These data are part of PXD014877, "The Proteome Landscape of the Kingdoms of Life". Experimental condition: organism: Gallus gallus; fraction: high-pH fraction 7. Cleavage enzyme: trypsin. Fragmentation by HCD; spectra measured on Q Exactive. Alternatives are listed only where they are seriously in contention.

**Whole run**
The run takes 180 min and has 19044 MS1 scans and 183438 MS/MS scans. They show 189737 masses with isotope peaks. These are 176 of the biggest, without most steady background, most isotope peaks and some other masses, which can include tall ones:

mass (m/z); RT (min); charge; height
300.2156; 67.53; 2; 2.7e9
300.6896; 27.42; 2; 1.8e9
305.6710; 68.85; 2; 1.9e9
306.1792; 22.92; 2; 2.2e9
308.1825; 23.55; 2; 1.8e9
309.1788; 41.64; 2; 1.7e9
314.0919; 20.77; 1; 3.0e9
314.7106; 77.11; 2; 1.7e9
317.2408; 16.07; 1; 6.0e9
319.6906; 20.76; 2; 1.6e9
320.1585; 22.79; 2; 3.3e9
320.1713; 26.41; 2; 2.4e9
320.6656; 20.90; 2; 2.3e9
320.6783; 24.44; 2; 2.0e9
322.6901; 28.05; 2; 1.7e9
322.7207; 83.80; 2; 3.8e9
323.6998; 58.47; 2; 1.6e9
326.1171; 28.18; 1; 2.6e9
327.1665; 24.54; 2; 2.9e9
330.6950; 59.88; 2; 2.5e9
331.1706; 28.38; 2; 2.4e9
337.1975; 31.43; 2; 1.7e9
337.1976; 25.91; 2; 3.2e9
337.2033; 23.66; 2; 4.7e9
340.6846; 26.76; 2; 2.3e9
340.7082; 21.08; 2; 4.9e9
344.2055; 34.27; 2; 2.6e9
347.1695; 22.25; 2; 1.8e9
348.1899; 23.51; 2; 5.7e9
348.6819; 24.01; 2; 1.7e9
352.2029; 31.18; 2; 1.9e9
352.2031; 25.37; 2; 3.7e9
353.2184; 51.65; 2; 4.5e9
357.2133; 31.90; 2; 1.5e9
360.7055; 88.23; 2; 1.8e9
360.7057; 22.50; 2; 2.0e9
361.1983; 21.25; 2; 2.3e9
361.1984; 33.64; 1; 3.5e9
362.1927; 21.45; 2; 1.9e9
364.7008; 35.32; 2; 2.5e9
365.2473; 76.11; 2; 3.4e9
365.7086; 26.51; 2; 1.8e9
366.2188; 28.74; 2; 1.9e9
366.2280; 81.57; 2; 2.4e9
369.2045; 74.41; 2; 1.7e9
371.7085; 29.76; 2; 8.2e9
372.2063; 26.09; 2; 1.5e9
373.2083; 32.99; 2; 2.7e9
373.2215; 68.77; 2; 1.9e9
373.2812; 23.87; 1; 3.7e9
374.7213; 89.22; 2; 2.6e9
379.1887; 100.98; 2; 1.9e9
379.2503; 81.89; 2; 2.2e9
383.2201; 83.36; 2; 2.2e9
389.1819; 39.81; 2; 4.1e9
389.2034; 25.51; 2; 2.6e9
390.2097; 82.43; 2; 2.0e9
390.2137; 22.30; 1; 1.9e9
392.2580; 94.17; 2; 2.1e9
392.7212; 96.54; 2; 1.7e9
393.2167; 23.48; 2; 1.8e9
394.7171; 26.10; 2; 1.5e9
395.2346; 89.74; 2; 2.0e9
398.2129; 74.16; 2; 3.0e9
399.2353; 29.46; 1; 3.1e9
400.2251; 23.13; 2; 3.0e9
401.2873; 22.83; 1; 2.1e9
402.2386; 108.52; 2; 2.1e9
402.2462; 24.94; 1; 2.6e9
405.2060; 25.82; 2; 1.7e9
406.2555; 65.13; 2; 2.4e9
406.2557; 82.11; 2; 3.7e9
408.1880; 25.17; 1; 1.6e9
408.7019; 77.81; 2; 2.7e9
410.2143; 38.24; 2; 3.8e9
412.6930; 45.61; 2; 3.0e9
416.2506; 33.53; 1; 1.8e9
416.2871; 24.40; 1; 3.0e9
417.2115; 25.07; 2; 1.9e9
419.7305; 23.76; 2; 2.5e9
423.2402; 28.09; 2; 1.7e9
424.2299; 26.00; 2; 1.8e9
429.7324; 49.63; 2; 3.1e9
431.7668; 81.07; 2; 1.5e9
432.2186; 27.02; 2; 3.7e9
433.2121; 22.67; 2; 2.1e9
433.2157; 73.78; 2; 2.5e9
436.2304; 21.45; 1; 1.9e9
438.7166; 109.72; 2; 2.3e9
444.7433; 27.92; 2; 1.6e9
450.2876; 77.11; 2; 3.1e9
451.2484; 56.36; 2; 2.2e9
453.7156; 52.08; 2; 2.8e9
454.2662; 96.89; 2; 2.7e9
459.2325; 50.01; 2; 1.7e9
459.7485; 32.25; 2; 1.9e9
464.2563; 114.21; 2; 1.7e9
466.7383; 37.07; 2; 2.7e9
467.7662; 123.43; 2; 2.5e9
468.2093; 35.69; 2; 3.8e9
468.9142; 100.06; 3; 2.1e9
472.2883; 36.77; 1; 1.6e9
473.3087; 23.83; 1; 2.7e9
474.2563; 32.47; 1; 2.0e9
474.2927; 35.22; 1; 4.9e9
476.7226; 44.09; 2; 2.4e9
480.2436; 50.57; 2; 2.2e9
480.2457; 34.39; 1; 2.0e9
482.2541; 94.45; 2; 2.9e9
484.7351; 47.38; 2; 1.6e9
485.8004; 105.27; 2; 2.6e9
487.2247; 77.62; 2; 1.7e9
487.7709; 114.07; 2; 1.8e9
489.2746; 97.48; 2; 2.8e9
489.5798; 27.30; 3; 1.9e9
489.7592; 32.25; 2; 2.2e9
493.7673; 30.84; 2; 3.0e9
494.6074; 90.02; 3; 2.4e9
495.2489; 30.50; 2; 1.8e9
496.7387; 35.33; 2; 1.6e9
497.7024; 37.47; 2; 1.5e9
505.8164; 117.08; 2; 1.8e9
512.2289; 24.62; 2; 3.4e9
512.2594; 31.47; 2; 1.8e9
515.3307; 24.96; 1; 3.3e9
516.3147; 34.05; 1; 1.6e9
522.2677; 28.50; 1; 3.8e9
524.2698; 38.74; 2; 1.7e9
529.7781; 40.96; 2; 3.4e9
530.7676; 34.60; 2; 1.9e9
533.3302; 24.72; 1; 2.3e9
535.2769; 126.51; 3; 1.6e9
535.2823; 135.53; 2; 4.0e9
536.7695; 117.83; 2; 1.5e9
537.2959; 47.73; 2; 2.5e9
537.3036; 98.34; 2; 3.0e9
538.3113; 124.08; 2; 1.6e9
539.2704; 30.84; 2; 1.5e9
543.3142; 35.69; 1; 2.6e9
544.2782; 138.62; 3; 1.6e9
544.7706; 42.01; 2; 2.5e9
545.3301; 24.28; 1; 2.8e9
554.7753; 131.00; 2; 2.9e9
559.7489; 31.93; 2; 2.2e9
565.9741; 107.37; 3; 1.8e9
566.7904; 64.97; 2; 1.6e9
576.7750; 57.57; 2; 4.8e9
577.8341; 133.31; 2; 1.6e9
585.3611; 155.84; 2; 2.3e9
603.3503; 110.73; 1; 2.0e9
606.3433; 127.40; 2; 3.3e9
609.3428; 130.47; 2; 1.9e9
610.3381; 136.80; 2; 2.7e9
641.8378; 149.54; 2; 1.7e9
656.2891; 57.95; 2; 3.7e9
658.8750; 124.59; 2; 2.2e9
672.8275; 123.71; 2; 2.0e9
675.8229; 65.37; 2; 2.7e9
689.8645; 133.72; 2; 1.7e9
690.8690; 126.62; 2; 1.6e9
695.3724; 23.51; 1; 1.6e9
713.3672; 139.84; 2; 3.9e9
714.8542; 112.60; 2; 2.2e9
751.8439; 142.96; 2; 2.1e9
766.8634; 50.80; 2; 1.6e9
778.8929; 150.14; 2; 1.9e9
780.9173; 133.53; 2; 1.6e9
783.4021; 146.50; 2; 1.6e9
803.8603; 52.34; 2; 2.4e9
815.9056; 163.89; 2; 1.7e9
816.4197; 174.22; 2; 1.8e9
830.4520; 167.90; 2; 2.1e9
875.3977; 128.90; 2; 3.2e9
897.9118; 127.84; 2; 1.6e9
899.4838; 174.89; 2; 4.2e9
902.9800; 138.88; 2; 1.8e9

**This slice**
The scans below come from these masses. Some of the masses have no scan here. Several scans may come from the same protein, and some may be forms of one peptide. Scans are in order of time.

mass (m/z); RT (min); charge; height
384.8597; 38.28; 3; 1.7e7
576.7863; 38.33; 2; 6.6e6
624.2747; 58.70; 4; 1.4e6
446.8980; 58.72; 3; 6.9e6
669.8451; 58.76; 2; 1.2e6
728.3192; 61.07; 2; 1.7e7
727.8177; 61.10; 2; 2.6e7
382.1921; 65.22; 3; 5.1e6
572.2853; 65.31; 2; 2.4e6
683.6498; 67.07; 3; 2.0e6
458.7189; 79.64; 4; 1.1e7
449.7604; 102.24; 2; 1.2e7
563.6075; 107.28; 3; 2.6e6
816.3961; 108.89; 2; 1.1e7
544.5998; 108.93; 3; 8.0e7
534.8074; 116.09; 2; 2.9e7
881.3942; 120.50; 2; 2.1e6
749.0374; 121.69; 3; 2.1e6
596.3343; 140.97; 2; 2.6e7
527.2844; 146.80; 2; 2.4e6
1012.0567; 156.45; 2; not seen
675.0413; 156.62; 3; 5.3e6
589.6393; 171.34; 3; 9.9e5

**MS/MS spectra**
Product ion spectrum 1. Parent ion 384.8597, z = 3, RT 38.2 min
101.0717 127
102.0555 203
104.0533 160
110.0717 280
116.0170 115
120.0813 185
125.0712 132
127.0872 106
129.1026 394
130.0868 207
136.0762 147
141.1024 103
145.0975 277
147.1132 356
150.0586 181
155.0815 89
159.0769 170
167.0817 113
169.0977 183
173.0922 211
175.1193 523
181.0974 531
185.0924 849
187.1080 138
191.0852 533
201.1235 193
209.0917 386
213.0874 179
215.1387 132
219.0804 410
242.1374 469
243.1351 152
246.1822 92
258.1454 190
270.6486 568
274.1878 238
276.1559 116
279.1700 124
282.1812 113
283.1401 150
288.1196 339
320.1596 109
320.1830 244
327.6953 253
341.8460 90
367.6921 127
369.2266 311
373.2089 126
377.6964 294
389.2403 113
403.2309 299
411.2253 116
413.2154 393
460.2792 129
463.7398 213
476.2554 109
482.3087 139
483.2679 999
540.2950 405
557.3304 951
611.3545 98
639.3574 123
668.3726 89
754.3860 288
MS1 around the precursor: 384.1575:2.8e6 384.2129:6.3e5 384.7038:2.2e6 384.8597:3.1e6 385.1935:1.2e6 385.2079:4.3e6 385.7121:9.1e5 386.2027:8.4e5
Fragment assignments:
  102.0555 a_1
  110.0717 imm(H)
  175.1193 y_1
  209.0917 b_2-H2O
  270.6486 y_4++
  274.1878 y_2
  288.1196 internal-TAD
  320.1830 y_5++
  341.8460 y_9+++
  377.6964 y_6++
  403.2309 y_3
  413.2154 y_7++
  463.7398 y_8++
  540.2950 y_4
  639.3574 y_5
  754.3860 y_6
Candidates:
1. EPTADVHEVR (99%)

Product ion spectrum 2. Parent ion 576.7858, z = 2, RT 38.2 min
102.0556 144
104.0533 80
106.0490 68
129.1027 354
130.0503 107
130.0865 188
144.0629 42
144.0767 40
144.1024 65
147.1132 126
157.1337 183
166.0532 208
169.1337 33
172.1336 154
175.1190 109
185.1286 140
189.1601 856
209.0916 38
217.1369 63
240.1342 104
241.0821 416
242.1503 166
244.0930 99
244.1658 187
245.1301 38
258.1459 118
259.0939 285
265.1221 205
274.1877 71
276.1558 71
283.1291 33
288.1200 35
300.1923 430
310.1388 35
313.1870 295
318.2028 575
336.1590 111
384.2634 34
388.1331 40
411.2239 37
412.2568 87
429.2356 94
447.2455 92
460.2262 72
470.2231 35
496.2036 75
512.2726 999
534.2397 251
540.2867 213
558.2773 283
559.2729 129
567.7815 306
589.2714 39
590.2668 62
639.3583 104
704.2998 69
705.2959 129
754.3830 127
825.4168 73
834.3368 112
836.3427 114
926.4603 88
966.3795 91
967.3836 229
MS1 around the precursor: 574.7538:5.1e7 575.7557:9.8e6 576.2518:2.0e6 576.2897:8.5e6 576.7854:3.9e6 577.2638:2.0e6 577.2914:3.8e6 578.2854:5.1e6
The same neutral mass as scan 1, at another charge and at about the same time. Shared peaks include that scan's y_1, y_2, y_4, y_5 and y_6.
Fragment assignments:
  102.0556 a_1
  175.1190 y_1
  209.0916 b_2-H2O
  274.1877 y_2
  288.1200 internal-TAD
  310.1388 b_3-H2O
  496.2036 b_5-H2O
  512.2726 y_9++
  540.2867 y_4
  567.7815 p-H2O++
  639.3583 y_5
  754.3830 y_6
  825.4168 y_7
  926.4603 y_8
Candidates:
1. EPTADVHEVR (99%)

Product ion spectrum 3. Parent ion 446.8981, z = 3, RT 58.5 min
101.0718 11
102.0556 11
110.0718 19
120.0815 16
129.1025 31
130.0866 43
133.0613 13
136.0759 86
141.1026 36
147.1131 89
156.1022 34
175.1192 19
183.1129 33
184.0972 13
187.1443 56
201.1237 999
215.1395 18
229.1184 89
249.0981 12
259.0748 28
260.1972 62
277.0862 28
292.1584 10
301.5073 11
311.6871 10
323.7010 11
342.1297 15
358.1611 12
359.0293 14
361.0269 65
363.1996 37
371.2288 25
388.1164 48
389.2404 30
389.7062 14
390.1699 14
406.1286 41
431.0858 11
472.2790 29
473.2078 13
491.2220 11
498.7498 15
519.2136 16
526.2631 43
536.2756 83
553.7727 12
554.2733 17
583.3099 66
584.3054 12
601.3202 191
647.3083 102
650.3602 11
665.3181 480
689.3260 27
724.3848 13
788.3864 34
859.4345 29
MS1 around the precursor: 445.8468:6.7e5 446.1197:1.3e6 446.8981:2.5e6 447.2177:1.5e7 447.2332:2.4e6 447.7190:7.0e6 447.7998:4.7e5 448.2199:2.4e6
Fragment assignments:
  101.0718 imm(Q)
  110.0718 imm(H)
  136.0759 imm(Y)
  175.1192 y_1
  187.1443 a_2
  215.1395 b_2
  363.1996 y_3
  498.7498 y_8++
  526.2631 y_4
  553.7727 y_9-H2O++
  554.2733 y_9-H2O++ isotope
  650.3602 b_6
  689.3260 y_5
  859.4345 y_7
Candidates:
1. TLQHGLYYTSR (90%)

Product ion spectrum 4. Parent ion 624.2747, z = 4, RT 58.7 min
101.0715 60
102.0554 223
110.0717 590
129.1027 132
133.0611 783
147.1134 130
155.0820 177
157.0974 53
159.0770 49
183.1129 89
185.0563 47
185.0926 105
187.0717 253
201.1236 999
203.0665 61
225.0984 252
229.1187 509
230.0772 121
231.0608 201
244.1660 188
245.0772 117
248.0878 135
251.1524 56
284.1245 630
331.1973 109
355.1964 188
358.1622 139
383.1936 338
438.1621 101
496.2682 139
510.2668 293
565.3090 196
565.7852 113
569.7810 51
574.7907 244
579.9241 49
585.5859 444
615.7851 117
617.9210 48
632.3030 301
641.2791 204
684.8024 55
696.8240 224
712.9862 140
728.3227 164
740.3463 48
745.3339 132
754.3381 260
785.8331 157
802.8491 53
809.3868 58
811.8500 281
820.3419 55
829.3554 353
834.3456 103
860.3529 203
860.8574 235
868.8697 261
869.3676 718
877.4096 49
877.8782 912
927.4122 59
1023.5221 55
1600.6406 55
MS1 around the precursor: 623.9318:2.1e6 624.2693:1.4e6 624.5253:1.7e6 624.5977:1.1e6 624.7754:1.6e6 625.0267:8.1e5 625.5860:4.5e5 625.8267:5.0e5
Fragment assignments:
  102.0554 imm(E)
  110.0717 imm(H)
  129.1027 y_1-H2O
  147.1134 y_1
  155.0820 internal-PG
  157.0974 y_3-H2O++
  159.0770 internal-GE-CO
  185.0563 internal-SD-H2O
  185.0926 internal-PS
  187.0717 internal-GE
  201.1236 a_2
  203.0665 internal-SD
  225.0984 internal-HS
  229.1187 b_2
  231.0608 internal-DD
  244.1660 y_2
  284.1245 internal-EPG
  331.1973 y_3
  358.1622 b_3
  383.1936 internal-PGEV
  565.3090 y_5
  569.7810 y_10++
  585.5859 y_16+++
  641.2791 b_6
  684.8024 y_12++
  712.9862 y_20+++
  728.3227 y_13++
  740.3463 b_7
  785.8331 y_14++
  820.3419 y_15-H2O++
  829.3554 y_15++
  868.8697 y_16-H2O++
  869.3676 y_16-NH3++
  877.8782 y_16++
  927.4122 y_17++
  1023.5221 y_9
Candidates:
1. DLEPGEVPSDSDDDSENKPHSPK (99%)

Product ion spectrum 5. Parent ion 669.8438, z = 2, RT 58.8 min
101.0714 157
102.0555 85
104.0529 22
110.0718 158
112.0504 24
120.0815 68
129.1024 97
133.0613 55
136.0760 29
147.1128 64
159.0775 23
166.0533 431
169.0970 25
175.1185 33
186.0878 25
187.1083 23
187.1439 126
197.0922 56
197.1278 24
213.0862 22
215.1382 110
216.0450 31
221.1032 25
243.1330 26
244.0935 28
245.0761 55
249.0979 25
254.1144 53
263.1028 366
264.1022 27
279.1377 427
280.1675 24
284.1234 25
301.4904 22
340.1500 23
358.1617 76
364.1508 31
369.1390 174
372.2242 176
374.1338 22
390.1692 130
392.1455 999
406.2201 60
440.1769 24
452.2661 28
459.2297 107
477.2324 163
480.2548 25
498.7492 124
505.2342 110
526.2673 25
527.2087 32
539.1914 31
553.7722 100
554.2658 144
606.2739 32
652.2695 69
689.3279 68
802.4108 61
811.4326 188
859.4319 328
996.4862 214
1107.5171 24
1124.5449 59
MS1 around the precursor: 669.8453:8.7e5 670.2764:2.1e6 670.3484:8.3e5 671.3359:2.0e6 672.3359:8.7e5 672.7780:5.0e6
Same neutral mass as scan 3, in a different charge state and at about the same time. The peaks in common include scan 3's b_2, y_1, y_4, y_5, y_7 and y_8++.
Fragment assignments:
  101.0714 imm(Q)
  110.0718 imm(H)
  136.0760 imm(Y)
  175.1185 y_1
  187.1439 a_2
  197.1278 b_2-H2O
  215.1382 b_2
  480.2548 b_4
  498.7492 y_8++
  526.2673 y_4
  553.7722 y_9-H2O++
  554.2658 y_9-NH3++
  689.3279 y_5
  802.4108 y_6
  859.4319 y_7
  996.4862 y_8
  1107.5171 y_9-NH3
  1124.5449 y_9
Candidates:
1. TLQHGLYYTSR (99%)

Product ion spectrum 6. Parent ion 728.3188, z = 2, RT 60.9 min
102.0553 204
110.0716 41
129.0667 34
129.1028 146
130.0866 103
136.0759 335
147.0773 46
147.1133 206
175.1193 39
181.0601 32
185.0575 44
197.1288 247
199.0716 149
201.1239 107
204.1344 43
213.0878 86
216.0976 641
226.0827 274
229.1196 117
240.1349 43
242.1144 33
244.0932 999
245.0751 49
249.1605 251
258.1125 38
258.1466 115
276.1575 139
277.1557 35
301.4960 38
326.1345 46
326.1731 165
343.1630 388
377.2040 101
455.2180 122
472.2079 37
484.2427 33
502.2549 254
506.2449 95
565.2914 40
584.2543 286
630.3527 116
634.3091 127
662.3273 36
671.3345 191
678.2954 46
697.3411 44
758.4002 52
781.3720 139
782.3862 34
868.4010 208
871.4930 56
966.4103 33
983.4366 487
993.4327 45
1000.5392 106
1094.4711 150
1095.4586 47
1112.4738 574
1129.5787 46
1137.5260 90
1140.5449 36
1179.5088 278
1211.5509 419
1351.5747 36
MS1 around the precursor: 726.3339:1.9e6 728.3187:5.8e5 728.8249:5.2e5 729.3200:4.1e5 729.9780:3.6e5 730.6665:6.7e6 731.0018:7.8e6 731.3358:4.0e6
Fragment assignments:
  102.0553 imm(E)
  129.1028 y_1-H2O
  130.0866 y_1-NH3
  147.1133 y_1
  201.1239 internal-EV-CO
  216.0976 a_2
  226.0827 b_2-H2O
  229.1196 internal-EV
  244.0932 b_2
  245.0751 internal-ED
  258.1466 y_2-H2O
  276.1575 y_2
  326.1345 b_3-NH3
  343.1630 b_3
  377.2040 y_3
  472.2079 b_4
  506.2449 y_4
  634.3091 y_5
  781.3720 y_6
  868.4010 y_7
  966.4103 y_8-NH3
  983.4366 y_8
  1094.4711 y_9-H2O
  1095.4586 y_9-NH3
  1112.4738 y_9
  1211.5509 y_10
Candidates:
1. NEVEDSFQETEK with an M+1 precursor (99%)

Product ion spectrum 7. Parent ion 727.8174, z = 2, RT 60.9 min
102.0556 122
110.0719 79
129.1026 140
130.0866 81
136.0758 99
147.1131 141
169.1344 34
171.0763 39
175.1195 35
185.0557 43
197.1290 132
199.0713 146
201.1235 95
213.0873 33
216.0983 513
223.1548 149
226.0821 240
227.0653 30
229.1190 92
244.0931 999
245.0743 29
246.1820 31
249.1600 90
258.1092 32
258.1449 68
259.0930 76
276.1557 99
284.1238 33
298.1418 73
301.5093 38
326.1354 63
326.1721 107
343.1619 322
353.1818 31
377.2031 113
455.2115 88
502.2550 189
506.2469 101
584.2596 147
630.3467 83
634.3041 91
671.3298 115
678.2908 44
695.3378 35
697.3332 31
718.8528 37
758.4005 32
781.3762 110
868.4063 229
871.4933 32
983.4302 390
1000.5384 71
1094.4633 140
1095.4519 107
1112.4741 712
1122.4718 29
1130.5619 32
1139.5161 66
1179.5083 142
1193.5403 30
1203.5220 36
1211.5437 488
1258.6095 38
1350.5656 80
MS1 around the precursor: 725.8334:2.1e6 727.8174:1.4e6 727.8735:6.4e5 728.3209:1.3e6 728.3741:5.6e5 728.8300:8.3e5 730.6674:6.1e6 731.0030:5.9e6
Fragment assignments:
  102.0556 imm(E)
  129.1026 y_1-H2O
  130.0866 y_1-NH3
  147.1131 y_1
  201.1235 internal-EV-CO
  216.0983 a_2
  226.0821 b_2-H2O
  227.0653 b_2-NH3
  229.1190 internal-EV
  244.0931 b_2
  258.1092 internal-QE
  258.1449 y_2-H2O
  276.1557 y_2
  326.1354 b_3-NH3
  343.1619 b_3
  377.2031 y_3
  506.2469 y_4
  634.3041 y_5
  781.3762 y_6
  868.4063 y_7
  983.4302 y_8
  1094.4633 y_9-H2O
  1095.4519 y_9-NH3
  1112.4741 y_9
  1193.5403 y_10-H2O
  1211.5437 y_10
Candidates:
1. NEVEDSFQETEK (99%)

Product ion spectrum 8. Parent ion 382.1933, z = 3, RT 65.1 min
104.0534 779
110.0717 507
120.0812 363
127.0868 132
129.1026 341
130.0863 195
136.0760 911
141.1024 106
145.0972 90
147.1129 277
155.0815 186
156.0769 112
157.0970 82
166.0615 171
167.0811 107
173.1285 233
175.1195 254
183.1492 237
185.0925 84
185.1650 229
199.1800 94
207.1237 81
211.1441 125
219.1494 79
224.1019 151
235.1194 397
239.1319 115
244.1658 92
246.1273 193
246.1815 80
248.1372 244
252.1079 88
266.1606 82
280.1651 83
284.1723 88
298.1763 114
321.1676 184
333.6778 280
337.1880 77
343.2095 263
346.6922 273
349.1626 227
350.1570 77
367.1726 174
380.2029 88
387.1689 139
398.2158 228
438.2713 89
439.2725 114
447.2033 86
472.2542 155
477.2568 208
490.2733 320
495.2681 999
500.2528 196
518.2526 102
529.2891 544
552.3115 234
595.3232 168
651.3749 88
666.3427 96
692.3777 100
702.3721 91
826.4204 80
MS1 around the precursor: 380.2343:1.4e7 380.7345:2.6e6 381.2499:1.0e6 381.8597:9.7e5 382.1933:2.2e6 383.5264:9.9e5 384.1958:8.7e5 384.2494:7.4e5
Fragment assignments:
  104.0534 imm(M)
  110.0717 imm(H)
  129.1026 y_1-H2O
  130.0863 y_1-NH3
  136.0760 imm(Y)
  147.1129 y_1
  248.1372 y_5++
  252.1079 internal-GGH
  266.1606 y_2-H2O
  280.1651 internal-PSL-H2O
  284.1723 y_2
  298.1763 internal-PSL
  349.1626 internal-PGGH
  380.2029 y_4-H2O
  387.1689 b_4-H2O
  398.2158 y_4
  495.2681 y_5
  500.2528 b_5-H2O
  826.4204 y_8
Candidates:
1. YGPSLMPGGHK with an M+1 precursor (99%)

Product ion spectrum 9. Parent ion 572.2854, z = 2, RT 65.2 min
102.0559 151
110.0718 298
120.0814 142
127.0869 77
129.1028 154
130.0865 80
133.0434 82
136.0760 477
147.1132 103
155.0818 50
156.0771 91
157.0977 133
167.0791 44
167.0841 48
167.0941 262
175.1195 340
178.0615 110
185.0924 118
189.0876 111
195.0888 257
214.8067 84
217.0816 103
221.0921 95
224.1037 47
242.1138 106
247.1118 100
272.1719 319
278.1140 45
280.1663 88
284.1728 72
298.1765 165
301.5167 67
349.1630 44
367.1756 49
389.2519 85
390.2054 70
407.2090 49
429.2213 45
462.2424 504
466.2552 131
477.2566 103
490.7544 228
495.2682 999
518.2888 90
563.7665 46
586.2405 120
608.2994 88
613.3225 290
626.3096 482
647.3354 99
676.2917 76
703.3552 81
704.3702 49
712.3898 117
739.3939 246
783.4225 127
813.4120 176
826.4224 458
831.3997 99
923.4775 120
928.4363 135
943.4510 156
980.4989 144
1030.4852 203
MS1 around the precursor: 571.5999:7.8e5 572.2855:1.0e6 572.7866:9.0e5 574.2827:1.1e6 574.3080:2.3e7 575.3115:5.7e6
Fragment assignments:
  110.0718 imm(H)
  127.0869 internal-GP-CO
  129.1028 y_1-H2O
  130.0865 y_1-NH3
  136.0760 imm(Y)
  147.1132 y_1
  155.0818 internal-GP
  157.0977 internal-PS-CO
  167.0941 internal-GH-CO
  185.0924 internal-PS
  195.0888 internal-GH
  221.0921 b_2
  224.1037 internal-GPS-H2O
  242.1138 internal-GPS
  280.1663 internal-PSL-H2O
  284.1728 y_2
  298.1765 internal-PSL
  349.1630 internal-PGGH
  462.2424 y_9++
  490.7544 y_10++
  495.2682 y_5
  563.7665 p-NH3++
  626.3096 y_6
  739.3939 y_7
  826.4224 y_8
  923.4775 y_9
  980.4989 y_10
Candidates:
1. YGPSLMPGGHK (99%)

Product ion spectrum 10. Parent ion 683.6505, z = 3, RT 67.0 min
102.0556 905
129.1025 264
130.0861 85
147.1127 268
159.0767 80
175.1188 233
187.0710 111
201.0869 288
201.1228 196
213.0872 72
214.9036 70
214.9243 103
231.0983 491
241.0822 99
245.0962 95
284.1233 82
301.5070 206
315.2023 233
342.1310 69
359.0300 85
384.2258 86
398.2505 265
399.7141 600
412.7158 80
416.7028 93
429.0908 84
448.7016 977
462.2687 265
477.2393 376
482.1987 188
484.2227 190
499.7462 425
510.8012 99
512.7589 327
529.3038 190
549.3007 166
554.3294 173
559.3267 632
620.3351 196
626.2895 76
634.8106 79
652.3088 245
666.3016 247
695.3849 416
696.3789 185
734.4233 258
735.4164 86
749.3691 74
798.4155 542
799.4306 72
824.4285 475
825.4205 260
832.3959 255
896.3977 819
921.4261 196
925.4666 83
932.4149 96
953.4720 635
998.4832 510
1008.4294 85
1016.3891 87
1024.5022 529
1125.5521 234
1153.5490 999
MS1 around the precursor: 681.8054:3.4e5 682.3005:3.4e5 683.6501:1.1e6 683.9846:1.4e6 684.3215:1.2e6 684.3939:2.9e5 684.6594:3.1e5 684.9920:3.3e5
Fragment assignments:
  102.0556 imm(E)
  129.1025 y_1-H2O
  130.0861 y_1-NH3
  147.1127 y_1
  201.0869 internal-AE
  201.1228 y_2-NH3
  245.0962 internal-PM(+15.99)
  315.2023 y_3
  384.2258 y_4-H3PO4
  398.2505 b_4
  399.7141 y_8-H3PO4++
  412.7158 b_8++
  416.7028 y_8-CH4SO++
  448.7016 y_8++
  477.2393 b_9++
  482.1987 y_4
  499.7462 y_10-H3PO4++
  512.7589 b_10++
  554.3294 y_6-H3PO4
  652.3088 y_6
  695.3849 b_7
  798.4155 y_8-H3PO4
  824.4285 b_8
  832.3959 y_8-CH4SO
  896.3977 y_8
  953.4720 b_9
  1024.5022 b_10
  1125.5521 a_11
  1153.5490 b_11
Candidates:
1. GALRPAEEEAEPM(+15.99)AVS(+79.97)PAK (99%)

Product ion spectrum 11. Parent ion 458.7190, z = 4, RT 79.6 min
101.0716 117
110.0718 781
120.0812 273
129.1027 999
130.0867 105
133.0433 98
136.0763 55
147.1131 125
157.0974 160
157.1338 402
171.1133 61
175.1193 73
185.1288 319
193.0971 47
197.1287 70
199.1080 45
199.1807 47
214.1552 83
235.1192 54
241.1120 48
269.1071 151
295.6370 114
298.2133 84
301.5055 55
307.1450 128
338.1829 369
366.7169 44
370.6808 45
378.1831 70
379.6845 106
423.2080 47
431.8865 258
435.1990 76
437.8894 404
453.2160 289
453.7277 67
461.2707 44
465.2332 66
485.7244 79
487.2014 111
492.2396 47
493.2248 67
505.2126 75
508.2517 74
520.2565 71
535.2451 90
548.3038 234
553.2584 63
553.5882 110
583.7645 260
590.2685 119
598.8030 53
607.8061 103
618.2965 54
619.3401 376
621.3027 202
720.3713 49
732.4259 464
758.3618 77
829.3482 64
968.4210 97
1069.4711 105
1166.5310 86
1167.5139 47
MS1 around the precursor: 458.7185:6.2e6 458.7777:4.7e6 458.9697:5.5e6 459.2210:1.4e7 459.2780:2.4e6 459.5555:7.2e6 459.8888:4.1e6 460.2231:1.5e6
Fragment assignments:
  101.0716 imm(Q)
  110.0718 imm(H)
  120.0812 imm(F)
  129.1027 a_2
  136.0763 imm(Y)
  157.0974 b_2
  171.1133 internal-PT-CO
  175.1193 y_1
  199.1080 internal-PT
  235.1192 internal-HP
  241.1120 internal-MH-CO
  269.1071 internal-MH
  295.6370 y_4++
  338.1829 y_2
  435.1990 y_11+++
  453.2160 y_3
  535.2451 y_9++
  553.2584 b_15+++
  553.5882 b_15+++ isotope
  583.7645 y_10++
  590.2685 y_4
  968.4210 y_8
  1069.4711 y_9
  1166.5310 y_10
Candidates:
1. GVQIMHPTGSSFHDYR (99%)

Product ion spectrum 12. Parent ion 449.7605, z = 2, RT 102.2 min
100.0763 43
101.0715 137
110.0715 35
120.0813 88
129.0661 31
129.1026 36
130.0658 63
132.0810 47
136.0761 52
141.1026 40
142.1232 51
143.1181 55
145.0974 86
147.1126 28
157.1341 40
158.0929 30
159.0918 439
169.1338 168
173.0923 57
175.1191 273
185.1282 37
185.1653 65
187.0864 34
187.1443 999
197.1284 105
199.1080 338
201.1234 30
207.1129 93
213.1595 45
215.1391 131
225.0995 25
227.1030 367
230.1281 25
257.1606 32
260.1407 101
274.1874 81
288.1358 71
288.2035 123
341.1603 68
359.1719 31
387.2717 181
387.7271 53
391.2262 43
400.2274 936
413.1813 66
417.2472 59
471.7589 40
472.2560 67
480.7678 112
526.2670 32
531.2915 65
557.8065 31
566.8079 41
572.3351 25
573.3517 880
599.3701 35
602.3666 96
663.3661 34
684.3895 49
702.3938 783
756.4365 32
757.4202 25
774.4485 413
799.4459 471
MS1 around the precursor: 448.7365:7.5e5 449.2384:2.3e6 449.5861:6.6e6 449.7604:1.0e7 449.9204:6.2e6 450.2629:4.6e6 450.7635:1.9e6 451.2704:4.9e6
Fragment assignments:
  158.0929 y_1-NH3
  159.0918 imm(W)
  169.1338 a_2
  175.1191 y_1
  185.1653 internal-IV-CO
  197.1284 b_2
  199.1080 internal-PE-CO
  213.1595 internal-IV
  227.1030 internal-PE
  257.1606 y_2-NH3
  274.1874 y_2
  387.2717 y_3
  391.2262 y_6-H2O++
  400.2274 y_6++
  413.1813 internal-PEW
  526.2670 internal-PEWI
  573.3517 y_4
  684.3895 y_5-H2O
  702.3938 y_5
  799.4459 y_6
Candidates:
1. VPEWIVR (99%)

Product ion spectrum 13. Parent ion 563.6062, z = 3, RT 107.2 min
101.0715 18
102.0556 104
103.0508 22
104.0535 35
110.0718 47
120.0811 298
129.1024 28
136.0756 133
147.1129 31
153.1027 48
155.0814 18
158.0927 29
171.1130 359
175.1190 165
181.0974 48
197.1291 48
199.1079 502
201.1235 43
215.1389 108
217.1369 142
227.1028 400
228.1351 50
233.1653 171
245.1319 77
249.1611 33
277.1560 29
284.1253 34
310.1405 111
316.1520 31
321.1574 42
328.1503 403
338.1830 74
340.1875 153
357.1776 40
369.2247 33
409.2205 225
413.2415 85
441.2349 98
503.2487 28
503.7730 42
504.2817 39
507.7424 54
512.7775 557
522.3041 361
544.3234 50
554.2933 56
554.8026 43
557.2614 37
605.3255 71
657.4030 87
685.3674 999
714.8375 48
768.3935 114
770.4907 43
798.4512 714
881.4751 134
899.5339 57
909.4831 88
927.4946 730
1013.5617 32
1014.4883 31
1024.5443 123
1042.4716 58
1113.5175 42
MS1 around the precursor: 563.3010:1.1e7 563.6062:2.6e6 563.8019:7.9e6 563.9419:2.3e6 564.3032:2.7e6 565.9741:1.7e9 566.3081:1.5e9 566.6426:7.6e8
Fragment assignments:
  101.0715 imm(Q)
  110.0718 imm(H)
  120.0811 imm(F)
  129.1024 y_1-H2O
  147.1129 y_1
  233.1653 a_2
  557.2614 y_9++
  714.8375 y_12++
  1042.4716 y_8
  1113.5175 y_9
Candidates:
1. FISDIANDALQH(+57.02)C(+57.02)K (25%)

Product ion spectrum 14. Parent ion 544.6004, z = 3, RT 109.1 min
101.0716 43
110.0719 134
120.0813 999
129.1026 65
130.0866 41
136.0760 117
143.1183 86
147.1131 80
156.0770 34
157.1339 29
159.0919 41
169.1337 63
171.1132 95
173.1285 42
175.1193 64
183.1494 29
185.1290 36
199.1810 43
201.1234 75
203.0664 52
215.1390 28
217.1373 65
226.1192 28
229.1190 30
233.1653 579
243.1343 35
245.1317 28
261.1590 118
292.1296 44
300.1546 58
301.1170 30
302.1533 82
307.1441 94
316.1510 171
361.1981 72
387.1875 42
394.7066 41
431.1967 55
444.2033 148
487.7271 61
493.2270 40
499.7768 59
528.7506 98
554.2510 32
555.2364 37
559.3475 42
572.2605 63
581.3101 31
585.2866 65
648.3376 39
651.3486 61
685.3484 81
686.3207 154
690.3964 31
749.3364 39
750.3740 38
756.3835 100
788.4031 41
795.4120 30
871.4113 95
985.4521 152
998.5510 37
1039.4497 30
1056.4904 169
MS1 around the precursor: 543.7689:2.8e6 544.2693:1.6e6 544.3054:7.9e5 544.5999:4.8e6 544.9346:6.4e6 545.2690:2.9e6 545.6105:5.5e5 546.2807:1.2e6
Fragment assignments:
  101.0716 imm(Q)
  110.0719 imm(H)
  120.0813 imm(F)
  129.1026 y_1-H2O
  130.0866 y_1-NH3
  147.1131 y_1
  157.1339 internal-IA-CO
  173.1285 internal-IS-CO
  185.1290 internal-IA
  201.1234 internal-IS
  203.0664 internal-SD
  229.1190 internal-DI
  233.1653 a_2
  261.1590 b_2
  300.1546 internal-DIA
  301.1170 internal-AND
  307.1441 y_2
  316.1510 internal-ISD
  387.1875 internal-SDIA
  444.2033 y_3
  493.2270 y_8++
  528.7506 y_9++
  554.2510 y_4-H2O
  555.2364 y_4-NH3
  572.2605 y_4
  585.2866 y_10++
  685.3484 y_5
  686.3207 y_12++
  756.3835 y_6
  871.4113 y_7
  985.4521 y_8
  1056.4904 y_9
Candidates:
1. FISDIANDALQHC(+57.02)K (99%)

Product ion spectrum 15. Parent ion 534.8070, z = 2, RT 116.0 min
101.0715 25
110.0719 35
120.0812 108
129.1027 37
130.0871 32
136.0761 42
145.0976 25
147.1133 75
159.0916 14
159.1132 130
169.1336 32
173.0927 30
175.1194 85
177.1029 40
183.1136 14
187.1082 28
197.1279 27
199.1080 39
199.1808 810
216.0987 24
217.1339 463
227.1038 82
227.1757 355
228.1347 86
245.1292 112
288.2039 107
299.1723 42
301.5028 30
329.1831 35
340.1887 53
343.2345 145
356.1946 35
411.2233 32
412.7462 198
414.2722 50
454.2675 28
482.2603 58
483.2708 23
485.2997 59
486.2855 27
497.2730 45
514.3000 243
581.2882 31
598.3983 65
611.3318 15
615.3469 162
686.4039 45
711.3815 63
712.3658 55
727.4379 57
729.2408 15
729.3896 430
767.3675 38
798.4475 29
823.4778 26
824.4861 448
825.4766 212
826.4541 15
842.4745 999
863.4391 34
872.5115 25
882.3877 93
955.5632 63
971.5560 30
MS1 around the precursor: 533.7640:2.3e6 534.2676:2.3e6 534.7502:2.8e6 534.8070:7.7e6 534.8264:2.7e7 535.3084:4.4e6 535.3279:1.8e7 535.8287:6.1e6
Fragment assignments:
  120.0812 imm(F)
  129.1027 y_1-H2O
  130.0871 y_1-NH3
  147.1133 y_1
  217.1339 a_2
  245.1292 b_2
  340.1887 internal-PEL
  343.2345 y_3
  411.2233 internal-PELA
  412.7462 y_8++
  414.2722 y_4
  482.2603 internal-PELAA
  486.2855 y_9++
  598.3983 y_6
  727.4379 y_7
  824.4861 y_8
  971.5560 y_9
Candidates:
1. PFPELAAPVK (99%)

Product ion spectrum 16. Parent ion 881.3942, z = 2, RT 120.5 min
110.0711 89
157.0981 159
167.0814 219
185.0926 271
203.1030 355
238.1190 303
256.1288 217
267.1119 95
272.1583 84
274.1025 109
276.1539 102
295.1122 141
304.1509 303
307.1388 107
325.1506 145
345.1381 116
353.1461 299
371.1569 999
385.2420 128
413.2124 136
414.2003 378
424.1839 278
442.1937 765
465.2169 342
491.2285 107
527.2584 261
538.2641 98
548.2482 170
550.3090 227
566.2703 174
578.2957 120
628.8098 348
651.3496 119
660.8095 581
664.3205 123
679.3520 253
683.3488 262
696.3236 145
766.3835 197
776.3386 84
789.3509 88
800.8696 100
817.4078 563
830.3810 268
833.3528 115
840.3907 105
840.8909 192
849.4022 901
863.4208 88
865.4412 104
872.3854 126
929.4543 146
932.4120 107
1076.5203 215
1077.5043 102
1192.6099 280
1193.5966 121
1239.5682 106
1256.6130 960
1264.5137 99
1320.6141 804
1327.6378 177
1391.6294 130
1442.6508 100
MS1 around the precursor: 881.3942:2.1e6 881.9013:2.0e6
Fragment assignments:
  110.0711 imm(H)
  157.0981 a_2
  167.0814 b_2-H2O
  185.0926 b_2
  238.1190 b_3-H2O
  256.1288 b_3
  274.1025 internal-SAD
  276.1539 y_2
  353.1461 b_4-H2O
  371.1569 b_4
  413.2124 y_3
  414.2003 a_5
  424.1839 b_5-H2O
  442.1937 b_5
  527.2584 y_4
  660.8095 y_11++
  696.3236 y_12++
  789.3509 y_14++
  872.3854 p-H2O++
  1391.6294 y_12
Candidates:
1. PSADAPMFVMGMNHEK (90%)

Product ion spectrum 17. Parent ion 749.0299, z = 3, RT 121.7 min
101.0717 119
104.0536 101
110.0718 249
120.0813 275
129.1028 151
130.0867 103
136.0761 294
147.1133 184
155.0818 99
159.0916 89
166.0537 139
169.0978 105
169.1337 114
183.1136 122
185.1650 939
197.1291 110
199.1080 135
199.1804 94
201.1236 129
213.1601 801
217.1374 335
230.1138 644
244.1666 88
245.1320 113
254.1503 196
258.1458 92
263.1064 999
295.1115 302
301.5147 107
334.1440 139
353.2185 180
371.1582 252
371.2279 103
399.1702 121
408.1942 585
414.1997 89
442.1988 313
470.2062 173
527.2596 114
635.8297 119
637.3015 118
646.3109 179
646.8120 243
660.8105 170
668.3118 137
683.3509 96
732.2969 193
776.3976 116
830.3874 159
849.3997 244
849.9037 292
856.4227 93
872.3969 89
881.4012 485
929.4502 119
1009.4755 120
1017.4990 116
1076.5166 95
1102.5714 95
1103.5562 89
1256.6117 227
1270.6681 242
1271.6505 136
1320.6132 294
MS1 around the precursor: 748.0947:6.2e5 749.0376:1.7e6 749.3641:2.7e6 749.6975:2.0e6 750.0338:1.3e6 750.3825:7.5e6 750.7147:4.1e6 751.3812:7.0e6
Fragment assignments:
  104.0536 imm(M)
  110.0718 imm(H)
  120.0813 imm(F)
  129.1028 y_1-H2O
  130.0867 y_1-NH3
  147.1133 y_1
  185.1650 a_2
  213.1601 b_2
  258.1458 y_2-H2O
  371.1582 internal-PSAD
  442.1988 internal-PSADA
  527.2596 y_4
  660.8105 y_11++
  872.3969 y_16-H2O++
  881.4012 y_16++
  1320.6132 y_11
Candidates:
1. VIISAPSADAPMFVMGMNHEK (90%)

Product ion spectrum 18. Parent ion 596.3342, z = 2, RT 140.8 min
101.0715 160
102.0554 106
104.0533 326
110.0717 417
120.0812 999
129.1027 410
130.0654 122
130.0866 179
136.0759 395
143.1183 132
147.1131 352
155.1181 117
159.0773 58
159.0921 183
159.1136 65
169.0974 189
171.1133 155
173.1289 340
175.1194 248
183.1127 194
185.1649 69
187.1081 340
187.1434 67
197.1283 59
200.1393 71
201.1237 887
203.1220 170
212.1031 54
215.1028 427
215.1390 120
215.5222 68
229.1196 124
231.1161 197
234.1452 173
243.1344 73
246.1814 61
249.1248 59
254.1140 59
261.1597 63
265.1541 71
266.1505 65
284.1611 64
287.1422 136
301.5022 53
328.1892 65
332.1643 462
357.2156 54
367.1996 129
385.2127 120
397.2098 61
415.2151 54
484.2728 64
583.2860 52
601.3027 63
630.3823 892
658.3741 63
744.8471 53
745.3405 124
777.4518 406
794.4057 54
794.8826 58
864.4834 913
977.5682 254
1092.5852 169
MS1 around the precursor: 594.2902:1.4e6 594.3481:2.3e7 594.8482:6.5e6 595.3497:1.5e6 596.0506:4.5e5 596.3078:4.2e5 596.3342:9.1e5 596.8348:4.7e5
Fragment assignments:
  120.0812 imm(F)
  129.1027 y_1-H2O
  130.0866 y_1-NH3
  147.1131 y_1
  173.1289 internal-IS-CO
  183.1127 internal-IS-H2O
  187.1081 a_2
  201.1237 internal-IS
  215.1028 b_2
  229.1196 internal-DI
  246.1814 y_2
  328.1892 b_3
  397.2098 b_4-H2O
  415.2151 b_4
  630.3823 y_6
  777.4518 y_7
  864.4834 y_8
  977.5682 y_9
  1092.5852 y_10
Candidates:
1. VDISFPSSIVK (99%)

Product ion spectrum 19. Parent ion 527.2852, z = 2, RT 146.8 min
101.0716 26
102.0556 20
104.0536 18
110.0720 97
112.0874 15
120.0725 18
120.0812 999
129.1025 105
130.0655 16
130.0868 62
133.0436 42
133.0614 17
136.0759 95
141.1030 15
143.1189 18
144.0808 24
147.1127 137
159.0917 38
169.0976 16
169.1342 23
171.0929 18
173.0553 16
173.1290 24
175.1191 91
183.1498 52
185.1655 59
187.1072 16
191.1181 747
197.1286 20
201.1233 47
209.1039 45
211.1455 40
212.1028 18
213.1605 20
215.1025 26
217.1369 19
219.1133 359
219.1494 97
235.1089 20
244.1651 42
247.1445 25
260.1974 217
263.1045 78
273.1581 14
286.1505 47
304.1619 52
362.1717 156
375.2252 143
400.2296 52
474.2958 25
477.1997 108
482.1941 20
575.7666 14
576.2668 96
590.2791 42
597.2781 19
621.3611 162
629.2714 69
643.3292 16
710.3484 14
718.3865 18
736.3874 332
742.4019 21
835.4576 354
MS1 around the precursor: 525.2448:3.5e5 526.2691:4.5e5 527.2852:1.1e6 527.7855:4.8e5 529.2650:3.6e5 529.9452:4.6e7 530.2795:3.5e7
Fragment assignments:
  120.0812 imm(F)
  129.1025 y_1-H2O
  130.0868 y_1-NH3
  147.1127 y_1
  187.1072 internal-VD-CO
  191.1181 a_2
  215.1025 internal-VD
  219.1133 b_2
  219.1494 internal-FV-CO
  235.1089 internal-DF-CO
  247.1445 internal-FV
  260.1974 y_2
  263.1045 internal-DF
  362.1717 internal-FVD
  375.2252 y_3
  474.2958 y_4
  477.1997 internal-DFVD
  621.3611 y_5
  736.3874 y_6
  835.4576 y_7
Candidates:
1. AFVDFVDIK (99%)

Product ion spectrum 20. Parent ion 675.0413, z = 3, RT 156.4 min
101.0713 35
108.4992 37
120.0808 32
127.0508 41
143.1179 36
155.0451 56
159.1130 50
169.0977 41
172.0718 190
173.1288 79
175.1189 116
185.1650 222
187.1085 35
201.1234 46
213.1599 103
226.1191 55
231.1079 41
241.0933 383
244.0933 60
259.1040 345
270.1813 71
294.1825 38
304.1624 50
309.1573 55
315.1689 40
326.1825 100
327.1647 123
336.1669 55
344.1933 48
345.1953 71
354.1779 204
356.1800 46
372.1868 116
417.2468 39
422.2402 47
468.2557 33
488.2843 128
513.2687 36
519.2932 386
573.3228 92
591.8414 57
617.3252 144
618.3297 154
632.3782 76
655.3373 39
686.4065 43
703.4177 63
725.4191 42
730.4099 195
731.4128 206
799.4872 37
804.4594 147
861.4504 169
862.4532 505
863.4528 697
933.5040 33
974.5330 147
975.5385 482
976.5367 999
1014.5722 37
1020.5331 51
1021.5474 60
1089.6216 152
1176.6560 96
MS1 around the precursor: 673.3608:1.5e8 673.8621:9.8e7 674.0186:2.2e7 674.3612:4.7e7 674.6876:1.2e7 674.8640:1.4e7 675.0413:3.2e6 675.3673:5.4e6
Fragment assignments:
  101.0713 imm(Q)
  159.1130 a_2
  169.0977 b_2-H2O
  187.1085 b_2
  315.1689 b_3
  573.3228 y_5
  591.8414 y_11++
  655.3373 b_7-H2O
  686.4065 y_6
  725.4191 y_14++
  799.4872 y_7
  1014.5722 y_9
Candidates:
1. SVQSTAVPAPASQLLPSLEK (90%)

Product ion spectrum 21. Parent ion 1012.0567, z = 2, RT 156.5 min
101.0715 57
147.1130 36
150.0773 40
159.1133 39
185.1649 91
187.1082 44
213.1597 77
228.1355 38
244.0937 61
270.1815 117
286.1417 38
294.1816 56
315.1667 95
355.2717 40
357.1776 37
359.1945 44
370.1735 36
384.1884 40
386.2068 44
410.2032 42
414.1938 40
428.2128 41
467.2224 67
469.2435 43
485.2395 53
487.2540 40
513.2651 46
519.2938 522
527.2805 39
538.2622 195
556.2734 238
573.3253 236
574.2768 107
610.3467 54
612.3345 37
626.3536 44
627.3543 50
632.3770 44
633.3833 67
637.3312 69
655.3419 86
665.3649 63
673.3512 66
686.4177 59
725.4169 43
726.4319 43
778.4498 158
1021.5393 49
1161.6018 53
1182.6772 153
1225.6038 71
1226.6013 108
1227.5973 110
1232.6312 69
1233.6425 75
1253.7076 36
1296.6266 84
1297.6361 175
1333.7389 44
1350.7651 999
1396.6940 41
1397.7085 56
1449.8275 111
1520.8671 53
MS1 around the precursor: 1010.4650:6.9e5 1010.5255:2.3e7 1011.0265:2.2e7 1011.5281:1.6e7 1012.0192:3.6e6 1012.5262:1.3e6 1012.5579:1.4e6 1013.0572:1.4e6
The same neutral mass as scan 20, at another charge and at about the same time. Recurring here: scan 20's b_2, b_3, y_5, y_6 and y_14++.
Fragment assignments:
  101.0715 imm(Q)
  147.1130 y_1
  159.1133 a_2
  187.1082 b_2
  228.1355 internal-VQ
  315.1667 b_3
  359.1945 internal-STAV
  384.1884 b_4-H2O
  485.2395 b_5-H2O
  556.2734 b_6-H2O
  573.3253 y_5
  574.2768 b_6
  627.3543 y_12++
  655.3419 b_7-H2O
  673.3512 b_7
  686.4177 y_6
  725.4169 y_14++
  1182.6772 y_11
  1253.7076 y_12
  1333.7389 y_13-NH3
  1350.7651 y_13
  1449.8275 y_14
  1520.8671 y_15
Candidates:
1. SVQSTAVPAPASQLLPSLEK (99%)
Probably mixed in: IVGLDQVAGM(+15.99)SETALPGAFK [z=2] - b_2 213.1597, b_3 270.1815, y_2 294.1816, y_5 519.2938, b_6 626.3536, y_6 632.3770

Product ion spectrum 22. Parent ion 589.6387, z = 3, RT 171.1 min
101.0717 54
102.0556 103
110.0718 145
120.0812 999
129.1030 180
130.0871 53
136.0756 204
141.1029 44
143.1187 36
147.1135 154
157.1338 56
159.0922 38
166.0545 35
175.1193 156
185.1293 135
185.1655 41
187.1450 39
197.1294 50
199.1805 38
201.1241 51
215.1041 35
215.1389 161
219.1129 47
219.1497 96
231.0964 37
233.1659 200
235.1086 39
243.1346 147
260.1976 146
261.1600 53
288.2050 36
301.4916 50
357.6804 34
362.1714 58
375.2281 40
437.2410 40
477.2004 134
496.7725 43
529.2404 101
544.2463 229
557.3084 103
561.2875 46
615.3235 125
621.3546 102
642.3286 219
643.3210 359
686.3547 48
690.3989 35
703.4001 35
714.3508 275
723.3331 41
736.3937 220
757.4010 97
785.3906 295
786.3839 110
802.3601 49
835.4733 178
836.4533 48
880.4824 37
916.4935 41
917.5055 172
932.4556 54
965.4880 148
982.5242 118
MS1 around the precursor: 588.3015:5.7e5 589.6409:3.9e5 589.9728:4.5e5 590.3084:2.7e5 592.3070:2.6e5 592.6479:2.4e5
Against scan 19, the neutral mass is about 713.34 Da heavier. The peaks in common include that scan's y_1, y_2, y_3, y_5 and y_6. Moved by the same mass: scan 19's b_2 to 932.4556 (b_10 here).
Fragment assignments:
  102.0556 imm(E)
  120.0812 imm(F)
  129.1030 y_1-H2O
  130.0871 y_1-NH3
  147.1135 y_1
  215.1041 internal-VD
  219.1129 internal-AF
  235.1086 b_5-H2O++
  260.1976 y_2
  357.6804 b_8++
  362.1714 internal-FVD
  375.2281 y_3
  477.2004 internal-DFVD
  544.2463 b_6
  615.3235 a_7
  621.3546 y_5
  643.3210 b_7
  686.3547 a_8
  714.3508 b_8
  736.3937 y_6
  757.4010 a_9
  785.3906 b_9
  932.4556 b_10
  965.4880 y_8-NH3
  982.5242 y_8
Candidates:
1. RGSEGGVAAFVDFVDIK (99%)

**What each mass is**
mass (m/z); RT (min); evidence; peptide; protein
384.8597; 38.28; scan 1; EPTADVHEVR; Spen family transcriptional repressor (A0A8V0YYC6)
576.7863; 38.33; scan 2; EPTADVHEVR; Spen family transcriptional repressor (A0A8V0YYC6)
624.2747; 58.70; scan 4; DLEPGEVPSDSDDDSENKPHSPK; Spen family transcriptional repressor (A0A8V0YYC6)
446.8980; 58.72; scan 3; TLQHGLYYTSR; Spen family transcriptional repressor (A0A8V0YYC6)
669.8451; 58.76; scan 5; TLQHGLYYTSR; Spen family transcriptional repressor (A0A8V0YYC6)
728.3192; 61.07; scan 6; NEVEDSFQETEK with an M+1 precursor; Spen family transcriptional repressor (A0A8V0YYC6)
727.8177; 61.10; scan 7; NEVEDSFQETEK; Spen family transcriptional repressor (A0A8V0YYC6)
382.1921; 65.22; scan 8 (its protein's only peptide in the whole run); YGPSLMPGGHK with an M+1 precursor; pgd (rests on one peptide)
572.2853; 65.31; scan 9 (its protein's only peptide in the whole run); YGPSLMPGGHK; pgd (rests on one peptide)
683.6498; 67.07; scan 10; GALRPAEEEAEPM(+15.99)AVS(+79.97)PAK; Spen family transcriptional repressor (A0A8V0YYC6)
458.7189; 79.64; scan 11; GVQIMHPTGSSFHDYR; Spen family transcriptional repressor (A0A8V0YYC6)
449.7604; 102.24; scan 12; VPEWIVR; Spen family transcriptional repressor (A0A8V0YYC6)
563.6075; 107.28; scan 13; FISDIANDALQH(+57.02)C(+57.02)K (only a guess); Taf10, if the peptide is right
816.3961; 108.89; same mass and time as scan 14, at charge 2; FISDIANDALQHC(+57.02)K; Taf10
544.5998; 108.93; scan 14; FISDIANDALQHC(+57.02)K; Taf10
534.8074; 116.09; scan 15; PFPELAAPVK; Spen family transcriptional repressor (A0A8V0YYC6)
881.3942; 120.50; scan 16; PSADAPMFVMGMNHEK; GAPDH
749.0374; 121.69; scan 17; VIISAPSADAPMFVMGMNHEK; GAPDH
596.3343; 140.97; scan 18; VDISFPSSIVK; Spen family transcriptional repressor (A0A8V0YYC6)
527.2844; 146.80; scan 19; AFVDFVDIK; Spen family transcriptional repressor (A0A8V0YYC6)
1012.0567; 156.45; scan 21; SVQSTAVPAPASQLLPSLEK; Spen family transcriptional repressor (A0A8V0YYC6)
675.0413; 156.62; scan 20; SVQSTAVPAPASQLLPSLEK; Spen family transcriptional repressor (A0A8V0YYC6)
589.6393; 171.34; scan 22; RGSEGGVAAFVDFVDIK; Spen family transcriptional repressor (A0A8V0YYC6)

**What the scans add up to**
- Scans 1, 2, 3, 4, 5, 6, 7, 10, 11, 12, 15, 18, 19, 20, 21 and 22: 12 peptides of Spen family transcriptional repressor (A0A8V0YYC6). These scans cover residues 41-57, 177-187, 309-328, 1359-1369, 1380-1402, 1695-1704, 2147-2165, 2182-2193, 2236-2245, 2543-2549 and 3204-3219 of its 3289 residues.
- Scans 16 and 17: 2 peptides of Glyceraldehyde-3-phosphate dehydrogenase (GAPDH, G3CKJ2, Sus scrofa). These scans cover residues 115-135 of its 275 residues.